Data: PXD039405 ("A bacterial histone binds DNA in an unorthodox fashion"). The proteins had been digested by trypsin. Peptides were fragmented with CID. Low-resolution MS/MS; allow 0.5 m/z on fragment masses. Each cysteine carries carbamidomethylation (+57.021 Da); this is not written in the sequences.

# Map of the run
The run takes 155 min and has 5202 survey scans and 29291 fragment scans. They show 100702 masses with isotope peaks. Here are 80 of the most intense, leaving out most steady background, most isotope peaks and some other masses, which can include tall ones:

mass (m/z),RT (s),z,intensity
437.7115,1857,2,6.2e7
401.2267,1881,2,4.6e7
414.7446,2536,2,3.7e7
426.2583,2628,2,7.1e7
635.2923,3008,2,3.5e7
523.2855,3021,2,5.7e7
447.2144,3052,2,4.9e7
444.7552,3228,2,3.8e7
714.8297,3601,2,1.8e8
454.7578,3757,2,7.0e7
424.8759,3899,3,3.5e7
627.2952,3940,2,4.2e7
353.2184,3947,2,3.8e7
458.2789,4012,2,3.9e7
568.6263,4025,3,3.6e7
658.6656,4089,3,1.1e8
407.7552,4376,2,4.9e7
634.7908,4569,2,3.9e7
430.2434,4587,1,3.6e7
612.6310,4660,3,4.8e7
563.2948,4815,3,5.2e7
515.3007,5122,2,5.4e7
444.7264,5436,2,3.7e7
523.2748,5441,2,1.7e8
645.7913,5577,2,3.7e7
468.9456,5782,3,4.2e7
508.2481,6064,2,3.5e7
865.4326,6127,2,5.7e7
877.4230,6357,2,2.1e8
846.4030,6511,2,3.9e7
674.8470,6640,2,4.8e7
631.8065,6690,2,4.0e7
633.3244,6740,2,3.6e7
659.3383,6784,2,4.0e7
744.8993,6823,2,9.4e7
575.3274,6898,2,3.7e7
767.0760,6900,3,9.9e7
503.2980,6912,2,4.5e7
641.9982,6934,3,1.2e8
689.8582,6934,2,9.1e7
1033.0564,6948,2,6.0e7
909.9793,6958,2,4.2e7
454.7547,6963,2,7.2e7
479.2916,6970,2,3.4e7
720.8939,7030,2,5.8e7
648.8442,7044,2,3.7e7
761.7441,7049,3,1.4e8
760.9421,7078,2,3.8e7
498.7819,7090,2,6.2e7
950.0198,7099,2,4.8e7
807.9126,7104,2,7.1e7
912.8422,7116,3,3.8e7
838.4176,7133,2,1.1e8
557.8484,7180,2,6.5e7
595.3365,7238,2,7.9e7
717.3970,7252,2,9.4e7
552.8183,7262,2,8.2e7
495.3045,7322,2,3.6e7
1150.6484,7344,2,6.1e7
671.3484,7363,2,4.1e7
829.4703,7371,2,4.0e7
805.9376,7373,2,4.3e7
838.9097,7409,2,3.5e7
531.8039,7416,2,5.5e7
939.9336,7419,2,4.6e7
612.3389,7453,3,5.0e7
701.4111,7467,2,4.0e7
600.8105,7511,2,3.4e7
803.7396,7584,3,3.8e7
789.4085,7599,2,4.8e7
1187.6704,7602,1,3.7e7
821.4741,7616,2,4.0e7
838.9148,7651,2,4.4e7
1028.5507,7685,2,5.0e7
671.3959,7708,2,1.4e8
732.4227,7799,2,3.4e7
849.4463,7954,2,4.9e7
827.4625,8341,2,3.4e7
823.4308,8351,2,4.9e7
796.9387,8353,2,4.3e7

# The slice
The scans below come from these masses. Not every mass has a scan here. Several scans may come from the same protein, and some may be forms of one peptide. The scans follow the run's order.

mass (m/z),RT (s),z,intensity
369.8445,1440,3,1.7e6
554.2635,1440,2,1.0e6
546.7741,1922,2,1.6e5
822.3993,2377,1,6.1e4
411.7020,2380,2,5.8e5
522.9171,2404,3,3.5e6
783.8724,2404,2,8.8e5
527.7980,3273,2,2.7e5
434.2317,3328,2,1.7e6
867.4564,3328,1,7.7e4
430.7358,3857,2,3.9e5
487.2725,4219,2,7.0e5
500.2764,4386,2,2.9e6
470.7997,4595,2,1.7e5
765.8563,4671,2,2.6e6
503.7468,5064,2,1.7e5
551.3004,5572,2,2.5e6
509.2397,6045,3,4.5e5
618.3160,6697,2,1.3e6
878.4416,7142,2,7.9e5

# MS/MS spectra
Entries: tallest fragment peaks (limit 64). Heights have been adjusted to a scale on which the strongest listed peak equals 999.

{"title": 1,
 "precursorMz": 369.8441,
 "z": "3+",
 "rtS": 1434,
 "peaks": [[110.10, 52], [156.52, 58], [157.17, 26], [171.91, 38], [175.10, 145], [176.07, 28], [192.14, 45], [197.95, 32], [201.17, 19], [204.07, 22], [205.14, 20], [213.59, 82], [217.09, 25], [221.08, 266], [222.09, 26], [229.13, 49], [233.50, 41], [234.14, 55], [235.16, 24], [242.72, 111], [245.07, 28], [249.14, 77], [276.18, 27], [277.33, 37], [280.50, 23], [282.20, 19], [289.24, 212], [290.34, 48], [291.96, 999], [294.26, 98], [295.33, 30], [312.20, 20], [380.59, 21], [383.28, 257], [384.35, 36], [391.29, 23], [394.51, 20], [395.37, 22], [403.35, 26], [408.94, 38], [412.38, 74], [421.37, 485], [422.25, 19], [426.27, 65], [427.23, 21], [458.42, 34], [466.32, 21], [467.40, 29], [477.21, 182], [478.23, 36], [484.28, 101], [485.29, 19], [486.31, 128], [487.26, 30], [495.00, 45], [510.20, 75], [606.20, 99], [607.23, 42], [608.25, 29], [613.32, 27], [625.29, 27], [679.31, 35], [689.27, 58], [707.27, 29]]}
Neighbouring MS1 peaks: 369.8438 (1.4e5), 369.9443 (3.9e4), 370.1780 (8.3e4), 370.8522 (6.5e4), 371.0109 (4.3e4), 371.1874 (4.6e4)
Proposed peptides:
#1 EHLDETAHR (prob. 99%)
Protein: Glutamine--tRNA ligase (glnS, Q6MN89)
Peak annotations:
110.10: immonium H
175.10: y1
242.72: y4^2
294.26: y2-H2O
312.20: y2
383.28: y3
384.35: y3+i
421.37: y7^2
477.21: b4-H2O
478.23: b4-H2O+i
484.28: y4
485.29: y4+i
606.20: b5-H2O
607.23: b5-H2O+i
613.32: y5

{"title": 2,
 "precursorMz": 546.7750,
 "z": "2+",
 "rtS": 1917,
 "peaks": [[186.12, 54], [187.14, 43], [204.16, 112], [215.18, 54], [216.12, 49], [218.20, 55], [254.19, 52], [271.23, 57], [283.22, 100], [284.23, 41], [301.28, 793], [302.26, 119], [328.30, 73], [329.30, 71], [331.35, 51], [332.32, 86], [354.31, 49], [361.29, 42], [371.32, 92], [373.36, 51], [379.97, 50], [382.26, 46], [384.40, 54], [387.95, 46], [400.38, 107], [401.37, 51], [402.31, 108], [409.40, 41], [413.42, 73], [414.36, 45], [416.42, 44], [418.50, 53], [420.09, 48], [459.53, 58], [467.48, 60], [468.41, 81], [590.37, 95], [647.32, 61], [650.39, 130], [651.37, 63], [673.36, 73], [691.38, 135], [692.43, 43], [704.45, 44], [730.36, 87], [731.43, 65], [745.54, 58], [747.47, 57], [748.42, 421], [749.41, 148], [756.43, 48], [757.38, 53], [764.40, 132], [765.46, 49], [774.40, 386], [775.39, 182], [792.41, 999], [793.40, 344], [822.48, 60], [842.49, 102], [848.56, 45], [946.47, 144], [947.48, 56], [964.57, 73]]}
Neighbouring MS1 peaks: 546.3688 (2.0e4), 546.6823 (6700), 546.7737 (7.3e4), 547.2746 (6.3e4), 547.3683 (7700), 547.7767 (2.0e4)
Proposed peptides:
#1 NRGDFTTPGK (prob. 99%)
Protein: Glutamine--tRNA ligase (glnS, Q6MN89)
Peak annotations:
204.16: y2
254.19: b2-NH3
271.23: b2
283.22: y3-H2O
301.28: y3
328.30: b3
402.31: y4
590.37: b5
650.39: y6
651.37: y6+i
673.36: b6-H2O
691.38: b6
692.43: b6+i
747.47: y7-H2O
748.42: y7-NH3
749.41: y7-NH3+i
764.40: a7
774.40: b7-H2O
792.41: b7
793.40: b7+i
822.48: y8
946.47: b9
947.48: b9+i

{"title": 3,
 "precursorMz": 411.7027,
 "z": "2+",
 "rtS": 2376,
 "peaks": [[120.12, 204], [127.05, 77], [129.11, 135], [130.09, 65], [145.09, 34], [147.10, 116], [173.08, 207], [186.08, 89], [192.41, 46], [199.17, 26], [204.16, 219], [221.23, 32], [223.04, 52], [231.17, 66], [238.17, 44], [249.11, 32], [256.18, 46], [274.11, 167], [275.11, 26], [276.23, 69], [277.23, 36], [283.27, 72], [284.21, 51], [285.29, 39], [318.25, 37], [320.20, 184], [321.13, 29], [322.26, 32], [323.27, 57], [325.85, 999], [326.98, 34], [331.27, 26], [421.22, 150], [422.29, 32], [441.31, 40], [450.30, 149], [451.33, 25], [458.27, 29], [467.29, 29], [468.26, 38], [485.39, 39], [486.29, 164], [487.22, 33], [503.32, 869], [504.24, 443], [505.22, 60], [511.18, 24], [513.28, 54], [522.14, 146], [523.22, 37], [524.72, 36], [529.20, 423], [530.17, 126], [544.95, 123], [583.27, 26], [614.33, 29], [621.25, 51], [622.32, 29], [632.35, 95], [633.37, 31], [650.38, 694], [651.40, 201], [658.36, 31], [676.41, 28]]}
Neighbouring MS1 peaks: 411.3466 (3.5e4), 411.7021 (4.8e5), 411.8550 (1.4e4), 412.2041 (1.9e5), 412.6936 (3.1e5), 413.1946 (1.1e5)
Against scan 2, this peptide measures about 270.14 Da lighter. The peaks in common include that scan's y2 and y6. Shifted by that mass: that scan's b5 to 320.20 (b3 here), b6 to 421.22 (b4 here), b7 to 522.14 (b5 here), b9 to 676.41 (b7 here).
Proposed peptides:
#1 GDFTTPGK (prob. 99%)
Protein: Glutamine--tRNA ligase (glnS, Q6MN89)
Peak annotations:
120.12: immonium F
129.11: y1-H2O
145.09: a2
147.10: y1
173.08: b2
186.08: y2-H2O
204.16: y2
320.20: b3
325.85: y6^2
421.22: b4
422.29: b4+i
485.39: y5-H2O
486.29: y5-NH3
487.22: y5-NH3+i
503.32: y5
522.14: b5
523.22: b5+i
632.35: y6-H2O
650.38: y6
651.40: y6+i
658.36: b7-H2O
676.41: b7

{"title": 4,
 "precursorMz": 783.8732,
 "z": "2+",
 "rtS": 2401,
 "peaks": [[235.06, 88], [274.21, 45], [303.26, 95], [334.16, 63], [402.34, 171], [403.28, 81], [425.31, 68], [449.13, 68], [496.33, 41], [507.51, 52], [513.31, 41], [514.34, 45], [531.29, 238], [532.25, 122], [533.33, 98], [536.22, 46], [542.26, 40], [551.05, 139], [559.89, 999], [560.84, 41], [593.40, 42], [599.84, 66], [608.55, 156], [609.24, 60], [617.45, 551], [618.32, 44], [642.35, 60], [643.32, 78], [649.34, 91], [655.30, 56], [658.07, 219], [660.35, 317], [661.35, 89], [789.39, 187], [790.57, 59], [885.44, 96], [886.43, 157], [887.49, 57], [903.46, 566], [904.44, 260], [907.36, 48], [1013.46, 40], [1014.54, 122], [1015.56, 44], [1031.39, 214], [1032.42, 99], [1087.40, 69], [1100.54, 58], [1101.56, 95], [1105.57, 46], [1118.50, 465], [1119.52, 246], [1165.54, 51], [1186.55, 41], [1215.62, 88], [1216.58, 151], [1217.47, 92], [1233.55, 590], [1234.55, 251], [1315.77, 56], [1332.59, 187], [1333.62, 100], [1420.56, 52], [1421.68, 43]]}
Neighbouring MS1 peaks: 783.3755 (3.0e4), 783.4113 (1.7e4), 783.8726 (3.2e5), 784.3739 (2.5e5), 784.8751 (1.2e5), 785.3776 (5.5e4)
Proposed peptides:
#1 AYVDSQNEEEVRK (prob. 99%)
Protein: Glutamine--tRNA ligase (glnS, Q6MN89)
Peak annotations:
235.06: b2
303.26: y2
334.16: b3
402.34: y3
449.13: b4
513.31: y4-H2O
514.34: y4-NH3
531.29: y4
536.22: b5
559.89: y9^2
617.45: y10^2
642.35: y5-H2O
643.32: y5-NH3
660.35: y5
661.35: y5+i
789.39: y6
790.57: y6+i
885.44: y7-H2O
886.43: y7-NH3
887.49: y7-NH3+i
903.46: y7
904.44: y7+i
907.36: b8
1013.46: y8-H2O
1014.54: y8-NH3
1015.56: y8-NH3+i
1031.39: y8
1032.42: y8+i
1100.54: y9-H2O
1101.56: y9-NH3
1118.50: y9
1119.52: y9+i
1165.54: b10
1215.62: y10-H2O
1216.58: y10-NH3
1217.47: y10-NH3+i
1233.55: y10
1234.55: y10+i
1332.59: y11
1333.62: y11+i
1420.56: b12
1421.68: b12+i

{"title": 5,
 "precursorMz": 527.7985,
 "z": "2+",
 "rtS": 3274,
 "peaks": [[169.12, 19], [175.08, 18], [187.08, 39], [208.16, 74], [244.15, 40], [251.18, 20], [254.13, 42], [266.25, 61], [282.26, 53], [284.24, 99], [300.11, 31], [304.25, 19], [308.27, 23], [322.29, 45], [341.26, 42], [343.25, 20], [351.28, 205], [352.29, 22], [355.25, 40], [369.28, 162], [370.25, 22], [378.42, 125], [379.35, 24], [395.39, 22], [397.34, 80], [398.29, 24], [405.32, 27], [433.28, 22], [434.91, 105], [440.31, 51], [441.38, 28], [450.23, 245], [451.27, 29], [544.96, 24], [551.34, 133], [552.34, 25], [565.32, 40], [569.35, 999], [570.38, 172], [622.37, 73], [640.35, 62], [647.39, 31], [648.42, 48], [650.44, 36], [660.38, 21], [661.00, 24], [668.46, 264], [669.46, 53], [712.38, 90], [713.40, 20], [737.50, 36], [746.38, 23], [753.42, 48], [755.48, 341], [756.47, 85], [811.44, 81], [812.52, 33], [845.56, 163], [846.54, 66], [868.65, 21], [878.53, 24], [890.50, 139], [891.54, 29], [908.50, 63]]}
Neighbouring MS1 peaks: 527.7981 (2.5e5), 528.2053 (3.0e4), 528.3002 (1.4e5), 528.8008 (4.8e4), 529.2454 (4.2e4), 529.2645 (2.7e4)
Proposed peptides:
#1 EGLSVTAIHK (prob. 99%)
Protein: Aminotransferase class V domain-containing protein (Bd3055, Q6MIU3)
Peak annotations:
169.12: b2-H2O
187.08: b2
266.25: y2-H2O
282.26: b3-H2O
284.24: y2
300.11: b3
369.28: b4-H2O or y7-H2O^2
378.42: y7^2
397.34: y3
398.29: y3+i
434.91: y8^2
450.23: y4-H2O
551.34: y5-H2O
569.35: y5
570.38: y5+i
640.35: b7-H2O
650.44: y6-H2O
668.46: y6
669.46: y6+i
737.50: y7-H2O
753.42: b8-H2O
755.48: y7
756.47: y7+i
868.65: y8
890.50: b9-H2O
891.54: b9-H2O+i
908.50: b9

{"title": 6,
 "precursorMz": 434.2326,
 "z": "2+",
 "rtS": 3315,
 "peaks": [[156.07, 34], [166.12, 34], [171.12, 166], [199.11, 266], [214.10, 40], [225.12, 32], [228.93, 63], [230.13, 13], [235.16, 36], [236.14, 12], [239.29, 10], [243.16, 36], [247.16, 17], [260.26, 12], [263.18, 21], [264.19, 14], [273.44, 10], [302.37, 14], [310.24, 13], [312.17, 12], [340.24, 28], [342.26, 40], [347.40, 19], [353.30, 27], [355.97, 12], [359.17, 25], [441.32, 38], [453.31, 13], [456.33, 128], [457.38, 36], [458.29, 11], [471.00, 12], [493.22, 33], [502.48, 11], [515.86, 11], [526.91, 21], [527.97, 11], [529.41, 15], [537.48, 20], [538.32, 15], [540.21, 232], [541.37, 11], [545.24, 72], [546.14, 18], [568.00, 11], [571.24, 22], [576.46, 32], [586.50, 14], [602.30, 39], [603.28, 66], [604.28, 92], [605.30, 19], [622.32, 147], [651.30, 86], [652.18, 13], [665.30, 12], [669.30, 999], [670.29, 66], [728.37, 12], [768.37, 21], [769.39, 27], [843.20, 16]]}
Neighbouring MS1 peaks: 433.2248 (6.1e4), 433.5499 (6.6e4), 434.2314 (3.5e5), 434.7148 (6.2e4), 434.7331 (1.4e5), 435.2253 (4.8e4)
Proposed peptides:
#1 VVELPSSH (prob. 99%)
Protein: Glutamine--tRNA ligase (glnS, Q6MN89)
Peak annotations:
156.07: y1
171.12: a2
199.11: b2
214.10: y4^2
225.12: y2-H2O
243.16: y2
441.32: b4
540.21: y5
541.37: y5+i
651.30: y6-H2O
652.18: y6-H2O+i
669.30: y6
670.29: y6+i
768.37: y7

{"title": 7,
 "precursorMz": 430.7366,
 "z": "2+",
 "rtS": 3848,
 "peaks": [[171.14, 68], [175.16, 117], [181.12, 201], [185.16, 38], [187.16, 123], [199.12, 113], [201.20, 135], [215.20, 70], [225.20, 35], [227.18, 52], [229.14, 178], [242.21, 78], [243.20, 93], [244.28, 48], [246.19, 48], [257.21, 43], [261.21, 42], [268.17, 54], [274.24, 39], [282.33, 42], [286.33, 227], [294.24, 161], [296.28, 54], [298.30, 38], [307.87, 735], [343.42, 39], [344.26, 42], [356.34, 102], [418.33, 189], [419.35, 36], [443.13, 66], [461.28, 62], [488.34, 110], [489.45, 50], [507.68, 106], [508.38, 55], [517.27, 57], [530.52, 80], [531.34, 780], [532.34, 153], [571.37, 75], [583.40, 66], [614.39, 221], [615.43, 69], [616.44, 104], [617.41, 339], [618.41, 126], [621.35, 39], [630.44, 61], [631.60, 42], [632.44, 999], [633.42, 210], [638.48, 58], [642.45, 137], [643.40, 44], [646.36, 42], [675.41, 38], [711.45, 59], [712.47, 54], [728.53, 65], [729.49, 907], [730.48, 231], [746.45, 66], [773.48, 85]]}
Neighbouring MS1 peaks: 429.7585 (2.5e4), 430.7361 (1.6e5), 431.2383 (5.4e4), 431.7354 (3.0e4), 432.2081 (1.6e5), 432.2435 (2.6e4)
Proposed peptides:
#1 MPTISGVR (prob. 98%)
Protein: Glutamine--tRNA ligase (glnS, Q6MN89)
Peak annotations:
175.16: y1
201.20: a2
229.14: b2
274.24: y2
307.87: y6-H2O^2
418.33: y4
419.35: y4+i
531.34: y5
532.34: y5+i
614.39: y6-H2O
632.44: y6
633.42: y6+i
711.45: y7-H2O
729.49: y7
730.48: y7+i

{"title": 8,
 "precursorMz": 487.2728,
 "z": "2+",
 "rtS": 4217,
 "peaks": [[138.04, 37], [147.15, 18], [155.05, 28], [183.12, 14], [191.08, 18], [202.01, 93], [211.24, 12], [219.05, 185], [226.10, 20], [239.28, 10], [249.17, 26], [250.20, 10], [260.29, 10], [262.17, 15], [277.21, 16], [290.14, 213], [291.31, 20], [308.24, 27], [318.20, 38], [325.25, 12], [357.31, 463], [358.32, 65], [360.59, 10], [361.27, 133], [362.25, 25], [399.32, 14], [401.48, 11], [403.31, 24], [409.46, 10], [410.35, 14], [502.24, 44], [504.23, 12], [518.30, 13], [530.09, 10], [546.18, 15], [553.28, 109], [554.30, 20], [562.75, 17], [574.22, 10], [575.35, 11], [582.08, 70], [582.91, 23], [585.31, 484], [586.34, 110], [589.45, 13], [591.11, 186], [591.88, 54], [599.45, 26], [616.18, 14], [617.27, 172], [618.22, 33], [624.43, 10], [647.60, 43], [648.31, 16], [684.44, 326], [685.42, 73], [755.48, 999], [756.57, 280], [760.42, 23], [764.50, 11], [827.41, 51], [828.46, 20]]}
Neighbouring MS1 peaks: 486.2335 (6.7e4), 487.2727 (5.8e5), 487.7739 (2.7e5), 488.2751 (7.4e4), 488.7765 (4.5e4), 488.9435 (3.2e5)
Proposed peptides:
#1 AM(+15.99)AVLDPIK (prob. 99%)
Protein: Glutamine--tRNA ligase (glnS, Q6MN89)
Peak annotations:
202.01: b2-NH3
219.05: b2
290.14: b3
357.31: y3
358.32: y3+i
361.27: a4
502.24: b5
585.31: y5
586.34: y5+i
617.27: b6
618.22: b6+i
684.44: y6
685.42: y6+i
755.48: y7
756.57: y7+i
827.41: b8
828.46: b8+i

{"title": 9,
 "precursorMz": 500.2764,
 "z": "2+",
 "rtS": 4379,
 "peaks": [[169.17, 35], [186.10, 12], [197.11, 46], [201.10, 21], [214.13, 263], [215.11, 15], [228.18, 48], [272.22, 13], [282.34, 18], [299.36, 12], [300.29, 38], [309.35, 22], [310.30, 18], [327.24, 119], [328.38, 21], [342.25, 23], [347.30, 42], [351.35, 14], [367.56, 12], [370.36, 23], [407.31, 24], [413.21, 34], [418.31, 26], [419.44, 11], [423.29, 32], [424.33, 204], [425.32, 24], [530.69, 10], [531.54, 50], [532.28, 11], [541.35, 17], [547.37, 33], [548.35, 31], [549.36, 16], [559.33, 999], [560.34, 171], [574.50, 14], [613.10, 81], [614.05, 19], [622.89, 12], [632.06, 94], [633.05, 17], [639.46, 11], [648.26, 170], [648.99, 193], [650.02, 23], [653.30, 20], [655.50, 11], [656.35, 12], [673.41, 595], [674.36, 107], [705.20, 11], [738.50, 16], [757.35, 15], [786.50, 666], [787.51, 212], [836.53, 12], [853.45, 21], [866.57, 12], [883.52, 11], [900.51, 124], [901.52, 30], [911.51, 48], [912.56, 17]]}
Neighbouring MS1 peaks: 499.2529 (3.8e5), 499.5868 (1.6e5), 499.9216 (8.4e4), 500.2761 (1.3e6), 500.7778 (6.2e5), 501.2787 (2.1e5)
Proposed peptides:
#1 VNLNPDSLK (prob. 99%)
Protein: Glutamine--tRNA ligase (glnS, Q6MN89)
Peak annotations:
197.11: b2-NH3
214.13: b2
309.35: b3-H2O
327.24: b3
347.30: y3
413.21: a4
423.29: b4-H2O
424.33: b4-NH3
425.32: b4-NH3+i
559.33: y5
560.34: y5+i
653.30: b6
673.41: y6
674.36: y6+i
786.50: y7
787.51: y7+i
853.45: b8
900.51: y8
901.52: y8+i

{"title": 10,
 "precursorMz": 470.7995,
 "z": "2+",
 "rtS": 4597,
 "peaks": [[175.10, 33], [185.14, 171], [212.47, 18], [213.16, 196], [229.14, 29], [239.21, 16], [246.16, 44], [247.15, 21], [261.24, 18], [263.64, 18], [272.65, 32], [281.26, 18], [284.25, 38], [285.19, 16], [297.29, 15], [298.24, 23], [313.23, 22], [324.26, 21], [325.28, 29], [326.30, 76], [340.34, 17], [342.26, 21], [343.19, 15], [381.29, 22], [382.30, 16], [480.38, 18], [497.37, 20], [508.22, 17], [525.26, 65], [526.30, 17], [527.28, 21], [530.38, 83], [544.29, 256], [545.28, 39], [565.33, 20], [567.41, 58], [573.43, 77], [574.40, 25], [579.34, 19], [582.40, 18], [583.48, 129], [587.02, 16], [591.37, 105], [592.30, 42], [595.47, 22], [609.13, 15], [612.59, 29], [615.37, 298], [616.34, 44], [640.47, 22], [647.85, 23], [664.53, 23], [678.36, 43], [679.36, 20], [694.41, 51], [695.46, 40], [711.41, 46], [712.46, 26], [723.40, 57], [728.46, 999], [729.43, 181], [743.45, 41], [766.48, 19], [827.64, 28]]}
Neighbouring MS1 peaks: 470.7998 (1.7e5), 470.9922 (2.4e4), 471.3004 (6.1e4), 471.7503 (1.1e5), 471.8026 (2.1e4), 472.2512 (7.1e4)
Proposed peptides:
#1 IVLAQGLAR (prob. 99%)
Protein: PilZ domain-containing protein (Bd1007, Q6MP57)
Peak annotations:
175.10: y1
185.14: a2
213.16: b2
229.14: y2-NH3
246.16: y2
272.65: y5^2
298.24: a3
326.30: b3
342.26: y3-NH3
497.37: a5
525.26: b5
527.28: y5-NH3
544.29: y5
545.28: y5+i
565.33: b6-NH3
582.40: b6
615.37: y6
616.34: y6+i
678.36: b7-NH3
679.36: b7-NH3+i
695.46: b7
711.41: y7-NH3
712.46: y7-NH3+i
728.46: y7
729.43: y7+i
766.48: b8

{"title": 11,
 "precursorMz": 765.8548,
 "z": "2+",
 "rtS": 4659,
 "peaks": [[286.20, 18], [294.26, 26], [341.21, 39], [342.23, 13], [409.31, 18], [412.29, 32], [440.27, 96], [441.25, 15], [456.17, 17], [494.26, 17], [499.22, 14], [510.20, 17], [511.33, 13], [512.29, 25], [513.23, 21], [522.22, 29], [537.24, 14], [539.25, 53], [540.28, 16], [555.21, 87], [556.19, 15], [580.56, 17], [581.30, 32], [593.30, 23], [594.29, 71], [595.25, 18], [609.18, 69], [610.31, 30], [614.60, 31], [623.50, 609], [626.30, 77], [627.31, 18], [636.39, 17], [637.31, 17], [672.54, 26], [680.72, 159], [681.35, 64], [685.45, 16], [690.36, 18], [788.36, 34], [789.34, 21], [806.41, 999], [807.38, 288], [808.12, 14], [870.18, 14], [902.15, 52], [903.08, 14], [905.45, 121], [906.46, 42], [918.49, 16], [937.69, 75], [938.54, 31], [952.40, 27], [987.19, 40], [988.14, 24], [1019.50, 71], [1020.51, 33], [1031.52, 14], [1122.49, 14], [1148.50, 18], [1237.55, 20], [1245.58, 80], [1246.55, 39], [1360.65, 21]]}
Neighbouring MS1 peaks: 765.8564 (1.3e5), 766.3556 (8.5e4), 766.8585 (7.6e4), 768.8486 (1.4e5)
Proposed peptides:
#1 VADPENVPDGQDFK (prob. 99%)
Protein: Glutamine--tRNA ligase (glnS, Q6MN89)
Peak annotations:
294.26: y2
512.29: b5
537.24: y4
594.29: y5
595.25: y5+i
609.18: b6-NH3
610.31: b6-NH3+i
623.50: y11^2
626.30: b6
627.31: b6+i
680.72: y12^2
788.36: y7-H2O
806.41: y7
807.38: y7+i
905.45: y8
906.46: y8+i
1019.50: y9
1020.51: y9+i
1122.49: b11
1237.55: b12
1245.58: y11
1246.55: y11+i
1360.65: y12

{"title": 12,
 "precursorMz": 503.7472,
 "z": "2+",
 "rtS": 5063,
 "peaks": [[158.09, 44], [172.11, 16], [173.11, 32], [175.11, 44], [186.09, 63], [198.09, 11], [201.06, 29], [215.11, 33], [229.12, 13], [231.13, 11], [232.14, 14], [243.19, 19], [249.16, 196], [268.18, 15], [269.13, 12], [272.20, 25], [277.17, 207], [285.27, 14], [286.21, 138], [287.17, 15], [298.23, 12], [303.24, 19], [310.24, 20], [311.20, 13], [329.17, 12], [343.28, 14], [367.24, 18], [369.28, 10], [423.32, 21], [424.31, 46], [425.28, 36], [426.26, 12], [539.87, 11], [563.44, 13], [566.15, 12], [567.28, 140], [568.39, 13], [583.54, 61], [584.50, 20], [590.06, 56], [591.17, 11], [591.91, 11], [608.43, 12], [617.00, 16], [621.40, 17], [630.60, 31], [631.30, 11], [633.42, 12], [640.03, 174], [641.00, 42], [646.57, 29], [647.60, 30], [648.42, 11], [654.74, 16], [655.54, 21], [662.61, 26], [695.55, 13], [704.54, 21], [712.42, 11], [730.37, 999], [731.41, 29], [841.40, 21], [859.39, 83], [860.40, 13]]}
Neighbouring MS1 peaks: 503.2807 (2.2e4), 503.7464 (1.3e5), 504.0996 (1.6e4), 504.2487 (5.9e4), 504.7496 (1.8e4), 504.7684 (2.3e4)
Proposed peptides:
#1 FEYSGLYK (prob. 98%)
Protein: PilZ domain-containing protein (Bd1007, Q6MP57)
Peak annotations:
249.16: a2
277.17: b2
310.24: y2
423.32: y3
567.28: y5
568.39: y5+i
730.37: y6
731.41: y6+i
841.40: y7-H2O
859.39: y7

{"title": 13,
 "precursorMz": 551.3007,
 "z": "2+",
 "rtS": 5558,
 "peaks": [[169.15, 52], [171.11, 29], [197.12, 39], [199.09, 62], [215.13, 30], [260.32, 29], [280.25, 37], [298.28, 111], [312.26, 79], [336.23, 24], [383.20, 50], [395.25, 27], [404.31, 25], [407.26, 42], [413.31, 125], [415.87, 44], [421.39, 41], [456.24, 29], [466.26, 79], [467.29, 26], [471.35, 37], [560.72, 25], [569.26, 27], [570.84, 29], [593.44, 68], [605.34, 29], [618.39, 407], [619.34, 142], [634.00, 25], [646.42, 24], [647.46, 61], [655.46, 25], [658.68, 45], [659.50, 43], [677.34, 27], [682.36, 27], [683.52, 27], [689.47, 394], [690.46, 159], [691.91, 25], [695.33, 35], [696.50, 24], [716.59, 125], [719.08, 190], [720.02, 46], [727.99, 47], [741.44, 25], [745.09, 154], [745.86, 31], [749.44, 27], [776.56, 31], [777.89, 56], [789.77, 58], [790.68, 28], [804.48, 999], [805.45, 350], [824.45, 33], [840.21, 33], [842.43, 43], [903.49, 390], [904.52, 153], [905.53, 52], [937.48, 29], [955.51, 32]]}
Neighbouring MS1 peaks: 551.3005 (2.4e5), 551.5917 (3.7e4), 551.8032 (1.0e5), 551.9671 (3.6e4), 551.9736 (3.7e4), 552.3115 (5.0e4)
Proposed peptides:
#1 TPVDAPNFLK (prob. 99%)
Protein: Glutamine--tRNA ligase (glnS, Q6MN89)
Peak annotations:
171.11: a2
199.09: b2
260.32: y2
280.25: b3-H2O
298.28: b3
395.25: b4-H2O
407.26: y3
413.31: b4
466.26: b5-H2O
467.29: b5-H2O+i
618.39: y5
619.34: y5+i
677.34: b7-H2O
689.47: y6
690.46: y6+i
695.33: b7
804.48: y7
805.45: y7+i
824.45: b8-H2O
842.43: b8
903.49: y8
904.52: y8+i
937.48: b9-H2O
955.51: b9

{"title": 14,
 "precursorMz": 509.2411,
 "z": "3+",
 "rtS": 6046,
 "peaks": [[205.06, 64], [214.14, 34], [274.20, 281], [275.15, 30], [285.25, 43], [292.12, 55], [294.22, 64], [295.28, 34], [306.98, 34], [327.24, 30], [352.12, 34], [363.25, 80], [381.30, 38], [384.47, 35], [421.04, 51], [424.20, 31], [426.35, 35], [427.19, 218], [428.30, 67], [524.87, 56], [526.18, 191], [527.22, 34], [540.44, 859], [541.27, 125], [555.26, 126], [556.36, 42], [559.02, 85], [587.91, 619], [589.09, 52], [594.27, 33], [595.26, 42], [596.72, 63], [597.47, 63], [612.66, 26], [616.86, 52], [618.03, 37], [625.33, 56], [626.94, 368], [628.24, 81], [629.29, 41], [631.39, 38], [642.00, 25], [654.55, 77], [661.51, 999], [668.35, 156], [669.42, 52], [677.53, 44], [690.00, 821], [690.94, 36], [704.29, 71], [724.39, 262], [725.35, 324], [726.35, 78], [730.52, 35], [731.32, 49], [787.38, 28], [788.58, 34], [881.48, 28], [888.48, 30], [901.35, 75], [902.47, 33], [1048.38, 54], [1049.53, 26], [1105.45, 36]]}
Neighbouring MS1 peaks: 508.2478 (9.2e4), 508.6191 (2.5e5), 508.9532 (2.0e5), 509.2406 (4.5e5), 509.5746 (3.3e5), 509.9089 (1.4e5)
Proposed peptides:
#1 FGFGLYHDAEDVR (prob. 99%)
Protein: Aminotransferase class V domain-containing protein (Bd3055, Q6MIU3)
Peak annotations:
205.06: b2
274.20: y2
352.12: b3
559.02: y9^2
587.91: y10^2
626.94: b11^2
661.51: y11^2
690.00: y12^2
704.29: y6

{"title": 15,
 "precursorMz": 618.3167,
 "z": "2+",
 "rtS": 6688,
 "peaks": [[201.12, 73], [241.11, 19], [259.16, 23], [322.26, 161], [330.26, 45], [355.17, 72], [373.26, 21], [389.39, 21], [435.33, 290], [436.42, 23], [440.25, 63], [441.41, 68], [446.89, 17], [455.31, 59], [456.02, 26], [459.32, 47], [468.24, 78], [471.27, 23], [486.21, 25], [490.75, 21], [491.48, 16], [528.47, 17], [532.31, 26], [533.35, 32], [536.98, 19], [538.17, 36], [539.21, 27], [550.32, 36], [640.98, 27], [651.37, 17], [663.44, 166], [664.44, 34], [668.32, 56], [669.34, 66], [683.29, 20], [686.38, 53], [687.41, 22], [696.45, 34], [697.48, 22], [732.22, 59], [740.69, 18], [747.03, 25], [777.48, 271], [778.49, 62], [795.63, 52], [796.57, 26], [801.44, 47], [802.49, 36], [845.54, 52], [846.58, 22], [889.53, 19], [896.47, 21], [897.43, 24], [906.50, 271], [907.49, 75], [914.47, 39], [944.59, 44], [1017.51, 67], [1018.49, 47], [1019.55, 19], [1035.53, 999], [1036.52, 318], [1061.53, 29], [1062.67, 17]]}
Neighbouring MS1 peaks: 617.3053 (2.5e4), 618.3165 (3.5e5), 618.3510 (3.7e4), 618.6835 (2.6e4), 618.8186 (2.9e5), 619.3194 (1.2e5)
Proposed peptides:
#1 TVEENLDLFR (prob. 99%)
Protein: Glutamine--tRNA ligase (glnS, Q6MN89)
Peak annotations:
201.12: b2
322.26: y2
330.26: b3
435.33: y3
436.42: y3+i
459.32: b4
532.31: y4-H2O
533.35: y4-NH3
550.32: y4
663.44: y5
664.44: y5+i
668.32: b6-H2O
669.34: b6-NH3
686.38: b6
687.41: b6+i
777.48: y6
778.49: y6+i
801.44: b7
889.53: y7-NH3
896.47: b8-H2O
897.43: b8-NH3
906.50: y7
907.49: y7+i
914.47: b8
1017.51: y8-H2O
1035.53: y8
1036.52: y8+i
1061.53: b9
1062.67: b9+i

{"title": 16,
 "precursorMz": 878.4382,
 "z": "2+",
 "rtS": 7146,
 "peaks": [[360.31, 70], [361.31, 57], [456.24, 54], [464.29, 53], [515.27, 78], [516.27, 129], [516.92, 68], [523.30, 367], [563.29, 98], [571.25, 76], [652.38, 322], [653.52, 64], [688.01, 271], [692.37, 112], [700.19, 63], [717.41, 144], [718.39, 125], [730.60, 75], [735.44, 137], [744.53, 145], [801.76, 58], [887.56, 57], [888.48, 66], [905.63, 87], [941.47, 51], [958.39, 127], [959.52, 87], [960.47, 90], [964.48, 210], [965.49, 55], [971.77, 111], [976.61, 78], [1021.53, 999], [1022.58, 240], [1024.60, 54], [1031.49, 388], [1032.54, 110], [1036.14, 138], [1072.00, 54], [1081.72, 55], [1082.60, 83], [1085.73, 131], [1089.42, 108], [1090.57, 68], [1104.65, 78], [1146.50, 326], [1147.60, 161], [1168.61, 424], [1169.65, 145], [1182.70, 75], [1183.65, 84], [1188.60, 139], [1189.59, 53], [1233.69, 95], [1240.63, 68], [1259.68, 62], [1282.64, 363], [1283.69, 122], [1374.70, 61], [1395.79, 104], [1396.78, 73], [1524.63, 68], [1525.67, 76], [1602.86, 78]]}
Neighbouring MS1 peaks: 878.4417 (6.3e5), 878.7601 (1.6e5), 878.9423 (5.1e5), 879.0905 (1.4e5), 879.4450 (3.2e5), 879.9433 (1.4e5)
Proposed peptides:
#1 SICLNFGLAQEYQGR (prob. 90%)
Protein: Glutamine--tRNA ligase (glnS, Q6MN89)
Peak annotations:
360.31: y3
456.24: b4-H2O
523.30: y4
571.25: b5-NH3
652.38: y5
653.52: y5+i
717.41: b6-H2O
735.44: b6
887.56: b8-H2O
888.48: b8-NH3
905.63: b8
964.48: y8
965.49: y8+i
976.61: b9
1021.53: y9
1022.58: y9+i
1104.65: b10
1168.61: y10
1169.65: y10+i
1233.69: b11
1282.64: y11
1283.69: y11+i
1395.79: y12
1524.63: b13
1525.67: b13+i

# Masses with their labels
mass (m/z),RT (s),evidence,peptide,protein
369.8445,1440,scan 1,EHLDETAHR,glnS
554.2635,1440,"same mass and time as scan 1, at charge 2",EHLDETAHR,glnS
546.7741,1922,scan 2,NRGDFTTPGK,glnS
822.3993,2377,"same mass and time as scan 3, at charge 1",GDFTTPGK,glnS
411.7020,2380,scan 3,GDFTTPGK,glnS
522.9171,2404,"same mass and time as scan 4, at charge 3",AYVDSQNEEEVRK,glnS
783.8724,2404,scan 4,AYVDSQNEEEVRK,glnS
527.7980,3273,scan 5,EGLSVTAIHK,Aminotransferase class V domain-containing protein (Q6MIU3)
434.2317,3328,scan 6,VVELPSSH,glnS
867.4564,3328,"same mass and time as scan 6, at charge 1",VVELPSSH,glnS
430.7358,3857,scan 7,MPTISGVR,glnS
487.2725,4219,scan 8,AM(+15.99)AVLDPIK,glnS
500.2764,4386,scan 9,VNLNPDSLK,glnS
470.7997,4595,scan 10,IVLAQGLAR,PilZ domain-containing protein (Q6MP57)
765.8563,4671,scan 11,VADPENVPDGQDFK,glnS
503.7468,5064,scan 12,FEYSGLYK,PilZ domain-containing protein (Q6MP57)
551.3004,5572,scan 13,TPVDAPNFLK,glnS
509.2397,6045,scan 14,FGFGLYHDAEDVR,Aminotransferase class V domain-containing protein (Q6MIU3)
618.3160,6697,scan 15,TVEENLDLFR,glnS
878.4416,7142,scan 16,SICLNFGLAQEYQGR,glnS

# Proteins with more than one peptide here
- Scans 1, 2, 3, 4, 6, 7, 8, 9, 11, 13, 15 and 16: 12 peptides of Glutamine--tRNA ligase (glnS, Q6MN89). These scans cover residues 12-21, 56-70, 129-151, 159-168, 300-307, 343-360, 490-512 and 557-564 of its 564 residues.
- Scans 5 and 14: 2 peptides of Aminotransferase class V domain-containing protein (Bd3055, Q6MIU3). These scans cover residues 284-293 and 364-376 of its 382 residues.
- Scans 10 and 12: 2 peptides of PilZ domain-containing protein (Bd1007, Q6MP57). These scans cover residues 108-116 and 166-173 of its 180 residues.